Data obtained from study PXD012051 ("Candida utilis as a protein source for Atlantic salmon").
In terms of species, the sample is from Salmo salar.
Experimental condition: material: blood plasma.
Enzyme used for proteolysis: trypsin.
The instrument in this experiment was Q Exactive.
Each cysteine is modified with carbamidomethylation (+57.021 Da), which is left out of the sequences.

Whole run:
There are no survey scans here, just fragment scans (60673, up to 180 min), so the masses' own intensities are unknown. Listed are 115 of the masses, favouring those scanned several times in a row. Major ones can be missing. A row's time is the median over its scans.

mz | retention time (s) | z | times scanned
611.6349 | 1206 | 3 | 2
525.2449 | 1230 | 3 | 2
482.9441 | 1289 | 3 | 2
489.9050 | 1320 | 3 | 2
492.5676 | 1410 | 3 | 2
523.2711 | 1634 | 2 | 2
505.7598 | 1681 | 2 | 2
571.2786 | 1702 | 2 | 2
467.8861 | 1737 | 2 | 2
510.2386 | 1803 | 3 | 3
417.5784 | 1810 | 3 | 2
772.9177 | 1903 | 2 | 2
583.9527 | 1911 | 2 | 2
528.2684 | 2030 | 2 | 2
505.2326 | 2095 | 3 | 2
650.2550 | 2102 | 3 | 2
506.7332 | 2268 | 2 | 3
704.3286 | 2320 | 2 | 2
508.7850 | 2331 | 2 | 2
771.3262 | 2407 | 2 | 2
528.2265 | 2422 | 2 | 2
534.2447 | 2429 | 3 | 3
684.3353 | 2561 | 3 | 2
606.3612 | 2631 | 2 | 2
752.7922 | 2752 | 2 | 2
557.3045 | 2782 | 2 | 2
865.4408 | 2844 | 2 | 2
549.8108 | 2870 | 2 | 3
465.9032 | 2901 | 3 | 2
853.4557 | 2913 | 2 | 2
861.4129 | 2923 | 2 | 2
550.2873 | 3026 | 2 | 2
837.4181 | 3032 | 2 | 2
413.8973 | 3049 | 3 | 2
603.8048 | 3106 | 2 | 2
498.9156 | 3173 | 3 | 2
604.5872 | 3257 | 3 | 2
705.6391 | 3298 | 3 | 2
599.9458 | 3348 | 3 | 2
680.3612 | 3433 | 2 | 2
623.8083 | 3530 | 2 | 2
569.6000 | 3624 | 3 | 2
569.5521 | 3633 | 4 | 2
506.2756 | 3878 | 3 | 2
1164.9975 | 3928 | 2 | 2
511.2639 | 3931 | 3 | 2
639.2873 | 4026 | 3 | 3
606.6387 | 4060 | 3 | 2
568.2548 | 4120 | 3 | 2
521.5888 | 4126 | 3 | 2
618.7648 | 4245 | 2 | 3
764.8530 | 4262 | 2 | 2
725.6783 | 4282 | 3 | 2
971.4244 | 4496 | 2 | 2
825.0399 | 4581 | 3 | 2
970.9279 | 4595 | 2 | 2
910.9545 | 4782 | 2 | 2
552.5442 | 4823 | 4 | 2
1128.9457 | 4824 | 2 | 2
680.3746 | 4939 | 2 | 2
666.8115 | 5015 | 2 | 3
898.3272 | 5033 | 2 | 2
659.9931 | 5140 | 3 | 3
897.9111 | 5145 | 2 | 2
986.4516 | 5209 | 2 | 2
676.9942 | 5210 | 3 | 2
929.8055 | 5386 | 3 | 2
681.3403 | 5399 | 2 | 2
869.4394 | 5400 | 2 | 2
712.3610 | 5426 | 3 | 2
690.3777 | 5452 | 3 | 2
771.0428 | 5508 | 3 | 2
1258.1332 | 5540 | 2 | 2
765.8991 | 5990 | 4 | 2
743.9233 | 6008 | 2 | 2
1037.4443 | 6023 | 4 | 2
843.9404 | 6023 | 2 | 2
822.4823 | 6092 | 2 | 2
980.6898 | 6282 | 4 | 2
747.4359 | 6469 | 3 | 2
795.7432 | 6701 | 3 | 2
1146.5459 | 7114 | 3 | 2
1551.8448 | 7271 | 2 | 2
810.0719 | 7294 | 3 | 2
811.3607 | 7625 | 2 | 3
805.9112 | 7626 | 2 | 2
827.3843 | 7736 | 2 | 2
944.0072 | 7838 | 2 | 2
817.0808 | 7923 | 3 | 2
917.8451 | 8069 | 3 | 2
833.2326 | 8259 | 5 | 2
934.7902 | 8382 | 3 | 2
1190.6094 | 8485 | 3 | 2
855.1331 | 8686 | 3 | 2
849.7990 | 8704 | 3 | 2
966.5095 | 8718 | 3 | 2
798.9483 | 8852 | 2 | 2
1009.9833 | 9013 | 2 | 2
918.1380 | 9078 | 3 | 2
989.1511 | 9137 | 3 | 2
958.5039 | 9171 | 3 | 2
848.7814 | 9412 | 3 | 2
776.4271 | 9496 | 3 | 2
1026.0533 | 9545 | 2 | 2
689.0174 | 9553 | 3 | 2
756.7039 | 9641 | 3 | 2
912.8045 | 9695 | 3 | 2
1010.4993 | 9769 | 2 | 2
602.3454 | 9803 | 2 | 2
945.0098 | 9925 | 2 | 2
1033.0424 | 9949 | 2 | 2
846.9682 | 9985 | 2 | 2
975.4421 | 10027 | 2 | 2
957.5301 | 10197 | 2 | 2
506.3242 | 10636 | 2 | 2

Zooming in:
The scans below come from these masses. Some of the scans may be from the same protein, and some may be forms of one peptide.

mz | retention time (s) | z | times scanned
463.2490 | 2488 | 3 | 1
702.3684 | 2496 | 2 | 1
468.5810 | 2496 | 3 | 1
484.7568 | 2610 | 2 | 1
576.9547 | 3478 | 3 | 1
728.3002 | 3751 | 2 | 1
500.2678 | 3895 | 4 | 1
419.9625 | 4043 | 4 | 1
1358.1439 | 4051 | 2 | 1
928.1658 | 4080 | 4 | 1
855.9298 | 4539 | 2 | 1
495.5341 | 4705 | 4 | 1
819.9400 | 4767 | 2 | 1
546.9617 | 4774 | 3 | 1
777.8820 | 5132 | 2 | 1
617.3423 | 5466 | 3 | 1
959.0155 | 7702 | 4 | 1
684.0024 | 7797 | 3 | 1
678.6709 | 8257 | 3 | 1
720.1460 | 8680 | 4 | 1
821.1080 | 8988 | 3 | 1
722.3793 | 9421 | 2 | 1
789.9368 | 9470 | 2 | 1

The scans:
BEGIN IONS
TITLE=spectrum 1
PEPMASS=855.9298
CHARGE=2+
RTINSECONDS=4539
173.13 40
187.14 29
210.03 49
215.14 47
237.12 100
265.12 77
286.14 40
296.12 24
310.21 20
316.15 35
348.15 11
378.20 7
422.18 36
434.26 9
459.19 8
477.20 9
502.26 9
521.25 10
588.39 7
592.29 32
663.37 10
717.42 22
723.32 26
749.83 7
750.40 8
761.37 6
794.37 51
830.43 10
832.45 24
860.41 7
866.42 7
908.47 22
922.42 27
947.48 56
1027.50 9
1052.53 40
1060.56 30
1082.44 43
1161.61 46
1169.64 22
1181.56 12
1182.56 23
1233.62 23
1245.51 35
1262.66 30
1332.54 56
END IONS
Ion assignments:
588.39 y5
717.42 y6 +E
832.45 y7 +D
947.48 y8 +D
1060.56 y9 +I
1161.61 y10 +T
1262.66 y11 +T
286.14 b3 +GLD
Sequence: GLDYTTIDDEITAKR [very strong, 99%]
Probable co-eluting peptide: TYLSYCQAMAVSCR [z=2] - b2 265.12, b3 378.20, y3 422.18, y5 592.29, y6 723.32, y8 922.42, y10 1245.51

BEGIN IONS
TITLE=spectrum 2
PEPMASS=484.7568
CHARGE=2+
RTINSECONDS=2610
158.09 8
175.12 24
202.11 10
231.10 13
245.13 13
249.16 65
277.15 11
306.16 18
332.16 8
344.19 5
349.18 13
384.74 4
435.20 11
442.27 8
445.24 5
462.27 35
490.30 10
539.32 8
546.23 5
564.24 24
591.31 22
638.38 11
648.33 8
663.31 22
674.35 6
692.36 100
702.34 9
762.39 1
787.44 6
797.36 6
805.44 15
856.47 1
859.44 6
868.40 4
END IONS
Ion assignments:
175.12 y1 +R
349.18 y3 +SS
462.27 y4 +L
591.31 y5 +E
692.36 y6 +T
805.44 y7 +L
277.15 b2 +YL
158.09 y1-NH3
245.13 y2-NH3
332.16 y3-NH3
445.24 y4-NH3
674.35 y6-H2O
787.44 y7-H2O
249.16 a2
231.10 int(TE)
Sequence: YLTELSSR [very strong, 99%]

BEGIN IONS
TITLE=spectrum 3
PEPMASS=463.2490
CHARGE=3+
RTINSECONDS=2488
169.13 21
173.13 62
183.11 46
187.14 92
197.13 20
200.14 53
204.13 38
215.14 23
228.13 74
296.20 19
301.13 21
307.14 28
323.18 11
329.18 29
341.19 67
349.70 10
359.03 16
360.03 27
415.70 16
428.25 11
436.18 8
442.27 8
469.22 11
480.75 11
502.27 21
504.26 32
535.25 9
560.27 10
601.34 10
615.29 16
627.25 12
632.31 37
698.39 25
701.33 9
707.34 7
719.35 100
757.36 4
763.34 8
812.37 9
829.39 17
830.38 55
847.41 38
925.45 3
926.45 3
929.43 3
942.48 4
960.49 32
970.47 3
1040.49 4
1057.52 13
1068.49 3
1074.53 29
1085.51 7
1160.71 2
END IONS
Ion assignments:
204.13 y2 +GK
341.19 y3 +H
504.26 y4 +Y
632.31 y5 +Q
719.35 y6 +S
847.41 y7 +Q
960.49 y8 +L
480.75 y8++
1074.53 y9 +N
428.25 b4
323.18 y3-H2O
615.29 y5-NH3
701.33 y6-H2O
829.39 y7-H2O
830.38 y7-NH3
415.70 y7-NH3++
942.48 y8-H2O
183.11 b2-H2O
296.20 b3-H2O
173.13 a2
187.14 int(TL-CO)
197.13 int(TL-H2O)
200.14 int(LN-CO)
215.14 int(TL)
228.13 int(LN)
301.13 int(YH)
329.18 int(TLN)
442.27 int(TLNL)
Sequence: VTLNLQSQYHGK [very strong, 99%]

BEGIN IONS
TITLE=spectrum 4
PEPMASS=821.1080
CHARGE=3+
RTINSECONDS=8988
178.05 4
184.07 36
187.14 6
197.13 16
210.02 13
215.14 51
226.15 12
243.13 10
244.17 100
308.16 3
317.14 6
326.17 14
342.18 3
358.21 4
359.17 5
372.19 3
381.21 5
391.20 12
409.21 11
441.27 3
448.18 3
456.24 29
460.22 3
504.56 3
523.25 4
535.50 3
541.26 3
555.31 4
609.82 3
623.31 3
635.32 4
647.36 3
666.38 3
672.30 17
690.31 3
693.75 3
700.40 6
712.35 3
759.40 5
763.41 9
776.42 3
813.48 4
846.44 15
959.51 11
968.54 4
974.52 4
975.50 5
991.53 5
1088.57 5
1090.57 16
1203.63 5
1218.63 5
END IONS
Ion assignments:
244.17 y2 +PK
456.24 y4 +PD
555.31 y5 +V
759.40 y7 +GF
846.44 y8 +S
959.51 y9 +L
1090.57 y10 +M
666.38 y12++ +LK
243.13 b2 +EL
690.31 b6
226.15 y2-H2O
326.17 b3-H2O
541.26 b5-H2O
672.30 b6-H2O
215.14 a2
197.13 int(VP)
317.14 int(TTN)
358.21 int(MII)
359.17 int(NMI)
391.20 int(SGFV)
409.21 int(VPDP)
441.27 int(IIVD)
448.18 int(TTNM)
460.22 int(TNMI)
Sequence: ELTTNMIIVDLKMLSGFVPDPK [strong, 90%]

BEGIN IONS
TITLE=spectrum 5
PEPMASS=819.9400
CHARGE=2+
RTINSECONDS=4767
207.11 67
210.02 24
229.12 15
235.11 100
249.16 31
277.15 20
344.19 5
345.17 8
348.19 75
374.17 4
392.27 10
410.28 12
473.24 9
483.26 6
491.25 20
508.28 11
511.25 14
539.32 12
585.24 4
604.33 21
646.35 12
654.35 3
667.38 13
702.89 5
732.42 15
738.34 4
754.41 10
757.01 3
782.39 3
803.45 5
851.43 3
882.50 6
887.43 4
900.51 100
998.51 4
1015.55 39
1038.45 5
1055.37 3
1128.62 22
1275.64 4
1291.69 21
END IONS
Ion assignments:
491.25 y4
604.33 y5 +I
732.42 y6 +K
803.45 y7 +A
900.51 y8 +P
1015.55 y9 +D
508.28 y9++
1128.62 y10 +I
1291.69 y11 +Y
646.35 y11++
702.89 y12++ +I
235.11 b2 +SF
348.19 b3 +I
511.25 b4 +Y
344.19 y3-H2O
345.17 y3-NH3
473.24 y4-H2O
882.50 y8-H2O
998.51 y9-NH3
207.11 a2
483.26 a4
229.12 int(ID)
249.16 int(IY-CO)
277.15 int(IY)
410.28 int(PAKI)
539.32 int(PAKIE)
667.38 int(PAKIEQ)
Sequence: SFIYIDPAKIEQSK [very strong, 99%]

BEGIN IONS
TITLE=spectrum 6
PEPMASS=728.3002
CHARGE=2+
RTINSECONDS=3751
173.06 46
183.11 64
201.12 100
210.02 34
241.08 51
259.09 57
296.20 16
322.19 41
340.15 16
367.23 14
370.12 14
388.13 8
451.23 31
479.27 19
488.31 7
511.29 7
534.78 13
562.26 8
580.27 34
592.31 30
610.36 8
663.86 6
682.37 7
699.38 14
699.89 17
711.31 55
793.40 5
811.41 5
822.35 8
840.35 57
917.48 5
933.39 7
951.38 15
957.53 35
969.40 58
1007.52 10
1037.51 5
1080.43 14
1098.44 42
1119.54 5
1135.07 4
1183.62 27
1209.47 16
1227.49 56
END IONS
Ion assignments:
322.19 y2 +FR
451.23 y3 +E
580.27 y4 +E
711.31 y5 +M
840.35 y6 +E
969.40 y7 +E
1098.44 y8 +E
1227.49 y9 +E
562.26 y4-H2O
822.35 y6-H2O
951.38 y7-H2O
1080.43 y8-H2O
1209.47 y9-H2O
340.15 b3-H2O
201.12 a2
241.08 int(EE-H2O)
259.09 int(EE)
370.12 int(EEE-H2O)
388.13 int(EEE)
Sequence: EVEEEEMEEFR [very strong, 99%]

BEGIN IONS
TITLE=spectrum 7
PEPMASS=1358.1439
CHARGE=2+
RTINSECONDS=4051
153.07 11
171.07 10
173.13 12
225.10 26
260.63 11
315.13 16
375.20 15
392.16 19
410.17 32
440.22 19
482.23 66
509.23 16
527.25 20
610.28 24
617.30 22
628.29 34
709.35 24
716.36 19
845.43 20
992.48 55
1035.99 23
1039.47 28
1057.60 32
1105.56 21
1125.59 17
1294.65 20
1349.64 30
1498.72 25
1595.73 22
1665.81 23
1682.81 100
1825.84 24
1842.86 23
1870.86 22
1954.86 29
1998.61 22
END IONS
Ion assignments:
375.20 y3 +NNK
617.30 y5 +NQ
716.36 y6 +V
992.48 y8 +FE
1105.56 y9 +L
1498.72 y13
1682.81 y15 +PS
1842.86 y16 +C
1870.86 b18
1665.81 y15-NH3
1825.84 y16-NH3
527.25 b6-H2O
628.29 b7-H2O
1349.64 precursor-NH3++
Sequence: EGASTVTVQCPSGAQHLFEVNQNNK [strong, 90%]

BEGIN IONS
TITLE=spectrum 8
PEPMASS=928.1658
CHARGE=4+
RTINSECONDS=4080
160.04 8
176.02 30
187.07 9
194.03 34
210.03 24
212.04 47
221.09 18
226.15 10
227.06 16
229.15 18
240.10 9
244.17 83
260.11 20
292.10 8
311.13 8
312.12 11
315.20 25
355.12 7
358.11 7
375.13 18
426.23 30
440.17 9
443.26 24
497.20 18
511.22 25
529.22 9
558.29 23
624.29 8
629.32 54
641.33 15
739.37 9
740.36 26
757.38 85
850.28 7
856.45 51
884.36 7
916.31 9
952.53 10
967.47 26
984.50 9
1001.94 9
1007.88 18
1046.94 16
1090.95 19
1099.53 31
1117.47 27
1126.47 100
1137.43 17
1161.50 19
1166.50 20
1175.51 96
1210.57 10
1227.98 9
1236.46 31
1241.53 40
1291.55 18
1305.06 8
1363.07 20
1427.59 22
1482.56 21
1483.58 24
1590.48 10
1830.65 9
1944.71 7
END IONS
Ion assignments:
244.17 y2 +PK
315.20 y3 +A
443.26 y4 +Q
558.29 y5 +D
629.32 y6 +A
757.38 y7 +Q
856.45 y8 +V
984.50 y9 +Q
1099.53 y10 +D
221.09 b2 +YG
1482.56 b13
884.36 b15++ +ER
1046.94 b18++ +PID
1175.51 b21++ +SAV
1305.06 b23++ +MQ
226.15 y2-H2O
426.23 y4-NH3
739.37 y7-H2O
740.36 y7-NH3
967.47 y9-NH3
1210.57 y11-NH3
1117.47 b20-NH3++
1166.50 b21-H2O++
187.07 int(GE)
260.11 int(MQ)
375.13 int(MQD)
1483.58 b13 isotope
Sequence: YGEEEGSTFHETDERPIDSAVMQDQVQADQAPK selected as M+2 [strong, 90%]

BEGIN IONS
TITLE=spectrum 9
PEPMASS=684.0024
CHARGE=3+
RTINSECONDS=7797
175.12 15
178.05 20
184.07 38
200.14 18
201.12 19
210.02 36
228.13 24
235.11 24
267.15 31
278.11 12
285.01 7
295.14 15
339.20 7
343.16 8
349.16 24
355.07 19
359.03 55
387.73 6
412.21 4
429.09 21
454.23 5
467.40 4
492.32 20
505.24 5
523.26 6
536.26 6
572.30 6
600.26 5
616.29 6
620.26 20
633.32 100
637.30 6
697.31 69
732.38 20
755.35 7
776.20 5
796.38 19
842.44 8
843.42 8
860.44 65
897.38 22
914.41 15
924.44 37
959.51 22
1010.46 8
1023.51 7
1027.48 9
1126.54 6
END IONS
Ion assignments:
175.12 y1 +R
600.26 y4 +M[Oxidation]MF
697.31 y5 +P
349.16 y5++
796.38 y6 +V
924.44 y7 +Q
1023.51 y8 +V
295.14 b2 +FF
523.26 b4 +ID
637.30 b5 +N
914.41 b7 +YN
1027.48 b8 +I
536.26 y4-CH4SO
633.32 y5-CH4SO
732.38 y6-CH4SO
860.44 y7-CH4SO
959.51 y8-CH4SO
505.24 b4-H2O
620.26 b5-NH3
897.38 b7-NH3
1010.46 b8-NH3
267.15 a2
343.16 int(IDN)
Sequence: FFIDNYNIVQVPM[Oxidation]MFR [weak, 50%]; or FFIDNYNIVQVPMM[Oxidation]FR [weak, 45%]
Localization is not certain.

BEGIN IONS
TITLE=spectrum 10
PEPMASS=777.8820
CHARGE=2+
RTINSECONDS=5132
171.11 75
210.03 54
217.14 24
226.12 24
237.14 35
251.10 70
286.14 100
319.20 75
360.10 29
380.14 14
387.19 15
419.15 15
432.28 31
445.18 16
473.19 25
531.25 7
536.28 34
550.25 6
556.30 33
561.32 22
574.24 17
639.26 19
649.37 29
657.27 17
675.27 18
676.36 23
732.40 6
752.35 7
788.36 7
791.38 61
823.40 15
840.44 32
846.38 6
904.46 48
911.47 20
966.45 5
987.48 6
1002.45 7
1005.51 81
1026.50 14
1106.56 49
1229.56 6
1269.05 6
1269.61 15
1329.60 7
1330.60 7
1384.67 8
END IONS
Against scan 1, this peptide measures about 156.10 Da lighter. The peaks in common include that scan's b3. Moved by the same mass: that scan's y5 to 432.28 (y4 here), y6 to 561.32 (y5 here), y7 to 676.36 (y6 here), y8 to 791.38 (y7 here), y9 to 904.46 (y8 here).
Ion assignments:
319.20 y3 +TAK
432.28 y4 +I
561.32 y5 +E
676.36 y6 +D
791.38 y7 +D
904.46 y8 +I
1005.51 y9 +T
1106.56 y10 +T
171.11 b2 +GL
286.14 b3 +D
550.25 b5 +YT
387.19 y7-H2O++
360.10 int(DDE)
380.14 int(DYT)
473.19 int(IDDE)
Sequence: GLDYTTIDDEITAK [very strong, 99%]

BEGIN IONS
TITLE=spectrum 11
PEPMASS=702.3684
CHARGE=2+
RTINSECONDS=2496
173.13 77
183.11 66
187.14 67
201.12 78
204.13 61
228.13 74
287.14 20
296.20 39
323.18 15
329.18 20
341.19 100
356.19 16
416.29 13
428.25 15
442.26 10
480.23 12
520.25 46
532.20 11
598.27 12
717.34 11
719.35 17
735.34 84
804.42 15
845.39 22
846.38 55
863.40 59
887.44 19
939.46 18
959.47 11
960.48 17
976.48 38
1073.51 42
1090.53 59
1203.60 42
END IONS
Ion assignments: -
Sequence: unknown

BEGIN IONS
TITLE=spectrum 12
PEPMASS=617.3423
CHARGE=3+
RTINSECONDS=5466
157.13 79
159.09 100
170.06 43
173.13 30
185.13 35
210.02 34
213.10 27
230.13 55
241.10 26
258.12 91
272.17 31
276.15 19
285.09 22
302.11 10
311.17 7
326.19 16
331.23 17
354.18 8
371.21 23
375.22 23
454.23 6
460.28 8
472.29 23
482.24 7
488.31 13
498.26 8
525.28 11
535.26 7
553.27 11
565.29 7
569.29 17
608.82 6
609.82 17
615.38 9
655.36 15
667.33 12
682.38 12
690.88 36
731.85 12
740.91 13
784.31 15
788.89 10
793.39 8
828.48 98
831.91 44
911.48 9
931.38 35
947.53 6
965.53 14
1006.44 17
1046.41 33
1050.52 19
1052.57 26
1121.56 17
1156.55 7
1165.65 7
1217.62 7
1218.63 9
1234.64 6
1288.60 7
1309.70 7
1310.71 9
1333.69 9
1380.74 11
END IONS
Ion assignments:
331.23 y3 +ALK
460.28 y4 +E
828.48 y8
965.53 y9 +H
1052.57 y10 +S
1165.65 y11 +L
1309.70 y13 +GS
655.36 y13++
1380.74 y14 +A
690.88 y14++
258.12 b2 +WA
371.21 b3 +L
947.53 y9-H2O
230.13 a2
498.26 int(PASLE)
569.29 int(PASLEA)
159.09 W immonium
1310.71 y13 isotope
Sequence: WALVAGSLSHPASLEALK [very strong, 99%]

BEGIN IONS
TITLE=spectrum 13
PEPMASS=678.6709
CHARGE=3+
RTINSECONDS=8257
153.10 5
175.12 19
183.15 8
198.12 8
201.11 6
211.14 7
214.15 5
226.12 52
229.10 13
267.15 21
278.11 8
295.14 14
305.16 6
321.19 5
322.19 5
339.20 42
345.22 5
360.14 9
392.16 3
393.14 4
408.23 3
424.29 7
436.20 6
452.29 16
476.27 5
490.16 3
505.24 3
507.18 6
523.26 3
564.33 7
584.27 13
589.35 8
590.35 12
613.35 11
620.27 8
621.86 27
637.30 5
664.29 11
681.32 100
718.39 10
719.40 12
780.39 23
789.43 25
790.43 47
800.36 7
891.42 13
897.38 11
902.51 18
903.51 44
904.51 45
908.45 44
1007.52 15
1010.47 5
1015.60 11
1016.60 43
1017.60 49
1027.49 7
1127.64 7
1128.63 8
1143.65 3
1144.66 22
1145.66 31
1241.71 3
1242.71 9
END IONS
Ion assignments:
175.12 y1 +R
322.19 y2 +F
584.27 y4 +MM
681.32 y5 +P
780.39 y6 +V
908.45 y7 +Q
1007.52 y8 +V
295.14 b2 +FF
408.23 b3 +I
523.26 b4 +D
800.36 b6 +NY
1027.49 b8 +NI
305.16 y2-NH3
436.20 y3-NH3
664.29 y5-NH3
891.42 y7-NH3
505.24 b4-H2O
620.27 b5-NH3
897.38 b7-NH3
1010.47 b8-NH3
267.15 a2
360.14 int(PMM)
392.16 int(NYN)
393.14 int(DNY)
507.18 int(DNYN)
Sequence: FFIDNYNIVQVPMMFR [very strong, 99%]
Probable co-eluting peptide: IPQLIAEIMGLR [z=2] - b2 211.14, b3 339.20, y3 345.22, b4 452.29, y4 476.27, y5 589.35, y6 718.39, y7 789.43, y8 902.51, y9 1015.60, y10 1143.65

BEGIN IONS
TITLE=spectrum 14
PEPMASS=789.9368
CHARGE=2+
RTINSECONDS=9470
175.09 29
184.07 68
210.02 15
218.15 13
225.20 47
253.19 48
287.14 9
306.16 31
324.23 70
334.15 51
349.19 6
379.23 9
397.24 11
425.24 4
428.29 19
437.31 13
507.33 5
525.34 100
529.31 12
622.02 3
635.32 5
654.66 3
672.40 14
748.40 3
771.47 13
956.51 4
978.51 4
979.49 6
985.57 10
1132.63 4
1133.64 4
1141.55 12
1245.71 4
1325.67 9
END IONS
Ion assignments:
218.15 y2 +AK
428.29 y4 +PI
525.34 y5 +P
672.40 y6 +F
771.47 y7 +V
985.57 y9 +DV
1132.63 y10 +F
1245.71 y11 +L
334.15 b2 +FW
306.16 a2
379.23 int(PPIA)
1133.64 y10 isotope
Sequence: FWLFDVVFPPIAK [very strong, 99%]

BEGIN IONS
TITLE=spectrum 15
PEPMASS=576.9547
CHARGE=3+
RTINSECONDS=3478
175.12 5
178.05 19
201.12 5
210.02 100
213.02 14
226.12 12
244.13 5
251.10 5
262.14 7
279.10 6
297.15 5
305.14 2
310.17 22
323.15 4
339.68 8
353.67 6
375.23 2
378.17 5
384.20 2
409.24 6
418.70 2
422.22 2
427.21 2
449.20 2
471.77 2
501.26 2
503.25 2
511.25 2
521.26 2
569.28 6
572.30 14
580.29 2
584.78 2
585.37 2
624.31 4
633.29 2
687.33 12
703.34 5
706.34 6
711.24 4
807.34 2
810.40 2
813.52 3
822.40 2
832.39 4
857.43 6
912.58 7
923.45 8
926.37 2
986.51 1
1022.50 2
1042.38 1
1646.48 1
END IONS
Ion assignments:
262.14 y2 +DK
375.23 y3 +I
822.40 y7
923.45 y8 +T
1022.50 y9 +V
580.29 y10++ +H
323.15 b3 +NAH
422.22 b4 +V
569.28 b5 +F
706.34 b6 +H
353.67 b6++
511.25 b9++ +VTD
584.78 b10++ +F
244.13 y2-H2O
503.25 y9-NH3++
305.14 b3-H2O
633.29 b11-NH3++
Sequence: NAHVFHVTDFNAIDK selected as M+1 [very strong, 99%]

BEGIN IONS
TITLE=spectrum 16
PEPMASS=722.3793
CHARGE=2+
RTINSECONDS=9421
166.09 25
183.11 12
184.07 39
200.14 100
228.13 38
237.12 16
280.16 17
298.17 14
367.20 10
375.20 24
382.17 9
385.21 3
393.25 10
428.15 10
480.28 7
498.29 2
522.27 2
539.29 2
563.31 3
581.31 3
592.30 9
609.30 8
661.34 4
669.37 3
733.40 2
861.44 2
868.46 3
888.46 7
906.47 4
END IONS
Ion assignments:
166.09 y1 +F
237.12 y2 +A
228.13 b2 +NI
375.20 b3 +F
522.27 b4 +F
609.30 b5 +S
906.47 b8 +PLS
888.46 b8-H2O
200.14 a2
581.31 a5
280.16 int(SPL-H2O)
298.17 int(SPL)
382.17 int(FFS)
385.21 int(SPLS)
Sequence: NIFFSPLSISTAF [very strong, 99%]

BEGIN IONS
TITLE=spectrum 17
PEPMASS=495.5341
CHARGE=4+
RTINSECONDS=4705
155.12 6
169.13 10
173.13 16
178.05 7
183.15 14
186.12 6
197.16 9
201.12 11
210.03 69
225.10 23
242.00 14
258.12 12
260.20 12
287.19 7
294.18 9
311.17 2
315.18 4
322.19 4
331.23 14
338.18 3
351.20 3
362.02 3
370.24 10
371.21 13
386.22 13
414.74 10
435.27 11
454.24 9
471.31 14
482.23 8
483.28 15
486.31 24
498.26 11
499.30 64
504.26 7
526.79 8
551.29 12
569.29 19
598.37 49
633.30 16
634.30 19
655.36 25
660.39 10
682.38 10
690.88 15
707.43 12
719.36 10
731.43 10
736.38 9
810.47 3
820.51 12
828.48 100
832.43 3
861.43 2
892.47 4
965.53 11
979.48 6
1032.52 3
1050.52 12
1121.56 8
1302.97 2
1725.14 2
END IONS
Ion assignments:
260.20 y2 +LK
331.23 y3 +A
287.19 y5++ +LE
660.39 y6 +S
731.43 y7 +A
828.48 y8 +P
414.74 y8++
965.53 y9 +H
483.28 y9++
526.79 y10++ +S
655.36 y13++ +GSL
690.88 y14++ +A
315.18 b2 +KW
386.22 b3 +A
499.30 b4 +L
598.37 b5 +V
322.19 y6-NH3++
810.47 y8-H2O
471.31 a4
173.13 int(SL-CO)
201.12 int(SL)
225.10 int(SH)
258.12 int(WA)
338.18 int(LSH)
371.21 int(WAL)
498.26 int(PASLE)
569.29 int(PASLEA)
Sequence: KWALVAGSLSHPASLEALK selected as M+1 [very strong, 99%]

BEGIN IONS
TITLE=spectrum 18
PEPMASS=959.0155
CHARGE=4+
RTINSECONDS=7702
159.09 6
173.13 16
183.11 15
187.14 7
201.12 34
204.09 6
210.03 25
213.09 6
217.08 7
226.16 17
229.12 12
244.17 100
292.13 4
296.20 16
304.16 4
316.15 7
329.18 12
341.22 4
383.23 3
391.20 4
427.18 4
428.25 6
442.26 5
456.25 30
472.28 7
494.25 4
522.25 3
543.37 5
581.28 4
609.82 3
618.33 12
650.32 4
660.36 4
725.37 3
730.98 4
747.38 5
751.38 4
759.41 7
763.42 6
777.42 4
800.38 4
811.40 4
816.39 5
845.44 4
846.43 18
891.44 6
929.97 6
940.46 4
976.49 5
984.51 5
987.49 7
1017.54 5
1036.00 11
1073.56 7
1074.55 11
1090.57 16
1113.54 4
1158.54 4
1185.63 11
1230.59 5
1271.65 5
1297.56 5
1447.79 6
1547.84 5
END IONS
Ion assignments:
244.17 y2 +PK
456.25 y4 +PD
759.41 y7 +GFV
846.43 y8 +S
1090.57 y10 +ML
609.82 y11++ +K
201.12 b2 +VT
428.25 b4 +LN
226.16 y2-H2O
183.11 b2-H2O
296.20 b3-H2O
173.13 a2
213.09 int(PD)
229.12 int(DL)
292.13 int(QY)
304.16 int(GFV)
329.18 int(TLN)
341.22 int(LNL)
391.20 int(SGFV)
Sequence: VTLNLQSQYHGKELTTNMIIVDLKMLSGFVPDPK selected as M+3 [weak, 55%]; or something else [weak, 45%]

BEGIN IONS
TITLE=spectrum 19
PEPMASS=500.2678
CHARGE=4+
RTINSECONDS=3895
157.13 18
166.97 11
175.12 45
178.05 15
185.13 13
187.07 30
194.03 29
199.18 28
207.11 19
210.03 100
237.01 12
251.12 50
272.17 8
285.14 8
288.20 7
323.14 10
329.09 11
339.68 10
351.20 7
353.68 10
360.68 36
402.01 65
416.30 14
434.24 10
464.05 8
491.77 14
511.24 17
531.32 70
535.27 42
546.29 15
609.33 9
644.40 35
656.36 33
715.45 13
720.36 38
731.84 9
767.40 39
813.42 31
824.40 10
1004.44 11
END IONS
Ion assignments:
175.12 y1 +R
288.20 y2 +I
416.30 y3 +K
531.32 y4 +D
715.45 y6 +AI
546.29 y9++ +DFN
323.14 b3 +NAH
353.68 b6++ +VFH
511.24 b9++ +VTD
Sequence: NAHVFHVTDFNAIDKIR selected as M+1 [very strong, 99%]

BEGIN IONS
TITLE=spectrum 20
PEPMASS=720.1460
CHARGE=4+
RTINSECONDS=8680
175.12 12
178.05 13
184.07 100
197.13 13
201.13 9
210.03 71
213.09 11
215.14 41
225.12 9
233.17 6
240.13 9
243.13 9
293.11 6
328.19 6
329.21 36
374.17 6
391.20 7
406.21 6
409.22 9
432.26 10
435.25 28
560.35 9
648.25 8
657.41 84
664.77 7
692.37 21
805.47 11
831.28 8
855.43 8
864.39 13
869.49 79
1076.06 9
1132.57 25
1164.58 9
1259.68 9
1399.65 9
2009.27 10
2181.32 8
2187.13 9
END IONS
Ion assignments:
175.12 y1 +R
432.26 y4 +SLG
560.35 y5 +K
657.41 y6 +P
329.21 y6++
869.49 y8 +PD
435.25 y8++
1259.68 y12
243.13 b2 +EL
225.12 b2-H2O
215.14 a2
197.13 int(VP)
201.13 int(LS)
213.09 int(PD)
328.19 int(IVD)
391.20 int(SGFV)
Sequence: ELTTNMIIVDLKMLSGFVPDPKSLGR selected as M+3 [strong, 90%]

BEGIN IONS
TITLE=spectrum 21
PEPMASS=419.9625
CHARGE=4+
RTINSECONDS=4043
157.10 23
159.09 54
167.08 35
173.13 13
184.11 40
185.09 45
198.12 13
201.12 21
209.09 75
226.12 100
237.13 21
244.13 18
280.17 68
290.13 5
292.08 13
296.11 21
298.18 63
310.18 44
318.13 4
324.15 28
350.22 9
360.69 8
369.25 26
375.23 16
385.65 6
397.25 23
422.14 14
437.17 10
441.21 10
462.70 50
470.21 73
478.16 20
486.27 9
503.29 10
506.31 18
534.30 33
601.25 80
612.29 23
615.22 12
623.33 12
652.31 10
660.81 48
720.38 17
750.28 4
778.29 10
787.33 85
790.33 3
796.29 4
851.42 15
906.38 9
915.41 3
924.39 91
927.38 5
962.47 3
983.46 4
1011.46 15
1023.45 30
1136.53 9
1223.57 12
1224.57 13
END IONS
Ion assignments:
310.18 y2 +YK
470.21 y3 +C
601.25 y4 +M
787.33 y5 +W
924.39 y6 +H
462.70 y6++
1023.45 y7 +V
1136.53 y8 +L
1223.57 y9 +S
612.29 y9++
660.81 y10++ +P
385.65 y5-NH3++
201.12 a2
157.10 int(PS-CO)
167.08 int(PS-H2O)
185.09 int(PS)
237.13 int(VH)
244.13 int(DK)
280.17 int(PSL-H2O)
290.13 int(WM-CO)
292.08 int(MC)
298.18 int(PSL)
318.13 int(WM)
324.15 int(HW)
350.22 int(LVH)
397.25 int(PSLV)
478.16 int(WMC)
534.30 int(PSLVH)
615.22 int(HWMC)
720.38 int(PSLVHW)
159.09 W immonium
1224.57 y9 isotope
Sequence: IDKPSLVHWMCYK [very strong, 99%]

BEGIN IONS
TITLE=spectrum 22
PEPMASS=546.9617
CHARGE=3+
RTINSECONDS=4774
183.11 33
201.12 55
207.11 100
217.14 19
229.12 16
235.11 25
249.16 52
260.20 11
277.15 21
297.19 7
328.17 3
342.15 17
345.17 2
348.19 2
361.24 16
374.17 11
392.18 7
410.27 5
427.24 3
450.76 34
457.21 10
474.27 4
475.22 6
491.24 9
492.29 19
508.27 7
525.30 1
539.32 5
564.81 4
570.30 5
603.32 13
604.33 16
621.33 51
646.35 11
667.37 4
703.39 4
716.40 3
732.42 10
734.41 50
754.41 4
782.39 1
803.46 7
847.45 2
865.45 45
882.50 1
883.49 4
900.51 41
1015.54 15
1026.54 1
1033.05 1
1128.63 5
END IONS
Same neutral mass as scan 5, at another charge and at about the same time. The peaks in common include scan 5's y5, y6, y7, y8, y9, y9++, y10 and y11++.
Ion assignments:
491.24 y4
604.33 y5 +I
732.42 y6 +K
803.46 y7 +A
900.51 y8 +P
450.76 y8++
1015.54 y9 +D
508.27 y9++
1128.63 y10 +I
564.81 y10++
646.35 y11++ +Y
235.11 b2 +SF
348.19 b3 +I
345.17 y3-NH3
882.50 y8-H2O
207.11 a2
297.19 int(PAK)
392.18 int(YID)
410.27 int(PAKI)
667.37 int(PAKIEQ)
Sequence: SFIYIDPAKIEQSK [very strong, 99%]

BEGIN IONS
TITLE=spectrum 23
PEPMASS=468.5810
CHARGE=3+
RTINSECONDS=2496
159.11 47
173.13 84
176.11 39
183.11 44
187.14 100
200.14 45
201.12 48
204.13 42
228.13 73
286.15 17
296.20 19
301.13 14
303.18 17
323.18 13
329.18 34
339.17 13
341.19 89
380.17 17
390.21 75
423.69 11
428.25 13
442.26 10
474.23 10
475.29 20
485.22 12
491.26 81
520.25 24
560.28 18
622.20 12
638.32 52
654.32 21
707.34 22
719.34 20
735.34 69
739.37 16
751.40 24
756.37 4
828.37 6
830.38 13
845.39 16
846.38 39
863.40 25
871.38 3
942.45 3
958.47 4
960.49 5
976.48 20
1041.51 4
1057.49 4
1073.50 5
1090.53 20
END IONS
Ion assignments: -
Sequence: none found

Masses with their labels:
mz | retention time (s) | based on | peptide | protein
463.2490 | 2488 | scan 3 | VTLNLQSQYHGK | Alpha-2-macroglobulin (A0A1S3NRT6)
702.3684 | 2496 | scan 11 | unknown | -
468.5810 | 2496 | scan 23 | unknown | -
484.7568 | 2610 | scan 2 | YLTELSSR | Alpha-2-macroglobulin (A0A1S3NRT6)
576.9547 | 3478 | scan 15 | NAHVFHVTDFNAIDK selected as M+1 | Collagen alpha-1(XXII) chain isoform X1 (A0A1S3M3L4)
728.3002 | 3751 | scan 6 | EVEEEEMEEFR | Apolipoprotein M (A0A1S3Q781)
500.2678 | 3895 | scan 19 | NAHVFHVTDFNAIDKIR selected as M+1 | Collagen alpha-1(XXII) chain isoform X1 (A0A1S3M3L4)
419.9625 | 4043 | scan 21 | IDKPSLVHWMCYK | lcat
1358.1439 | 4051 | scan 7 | EGASTVTVQCPSGAQHLFEVNQNNK | Alpha-2-macroglobulin (A0A1S3NRT6)
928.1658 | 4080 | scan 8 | YGEEEGSTFHETDERPIDSAVMQDQVQADQAPK selected as M+2 | lcat
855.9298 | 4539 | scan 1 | GLDYTTIDDEITAKR | serpina10b
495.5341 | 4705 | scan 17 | KWALVAGSLSHPASLEALK selected as M+1 | Apolipoprotein M (A0A1S3Q781)
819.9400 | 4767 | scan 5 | SFIYIDPAKIEQSK | Alpha-2-macroglobulin (A0A1S3NRT6)
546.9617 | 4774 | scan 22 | SFIYIDPAKIEQSK | Alpha-2-macroglobulin (A0A1S3NRT6)
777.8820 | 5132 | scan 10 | GLDYTTIDDEITAK | serpina10b
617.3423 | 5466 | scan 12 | WALVAGSLSHPASLEALK | Apolipoprotein M (A0A1S3Q781)
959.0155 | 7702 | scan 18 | VTLNLQSQYHGKELTTNMIIVDLKMLSGFVPDPK selected as M+3 (uncertain) | Alpha-2-macroglobulin (A0A1S3NRT6), if the peptide is right
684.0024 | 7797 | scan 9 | FFIDNYNIVQVPM[Oxidation]MFR (site uncertain) | serpina10b
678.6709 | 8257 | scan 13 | FFIDNYNIVQVPMMFR | serpina10b
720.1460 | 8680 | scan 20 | ELTTNMIIVDLKMLSGFVPDPKSLGR selected as M+3 | Alpha-2-macroglobulin (A0A1S3NRT6)
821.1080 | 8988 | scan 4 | ELTTNMIIVDLKMLSGFVPDPK | Alpha-2-macroglobulin (A0A1S3NRT6)
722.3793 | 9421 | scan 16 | NIFFSPLSISTAF | serpina10b
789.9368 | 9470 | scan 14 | FWLFDVVFPPIAK | a variant or close relative of lcat

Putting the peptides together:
- Scans 1, 9, 10, 13 and 16: 4 peptides of Protein Z-dependent protease inhibitor (serpina10b, A0A1S3SPJ9). These scans cover residues 54-66, 214-229 and 265-279 of its 402 residues.
- Scans 2, 3, 4, 5, 7, 20 and 22: 6 peptides of Alpha-2-macroglobulin (LOC106580921, A0A1S3NRT6). These scans cover residues 1065-1078, 1266-1290, 1353-1390 and 1410-1417 of its 1461 residues. Scan 18 may belong here too.
- Scans 6, 12 and 17: 3 peptides of Apolipoprotein M (LOC106589901, A0A1S3Q781). These scans cover residues 45-63 and 167-177 of its 207 residues.
- Scans 8, 14 and 21: 3 peptides of Phosphatidylcholine-sterol acyltransferase (lcat, A0A1S3KMB6) or of its close relatives.
- Scans 15 and 19: 2 peptides of Collagen alpha-1(XXII) chain isoform X1 (LOC106570233, A0A1S3M3L4). These scans cover residues 195-211 of its 1624 residues.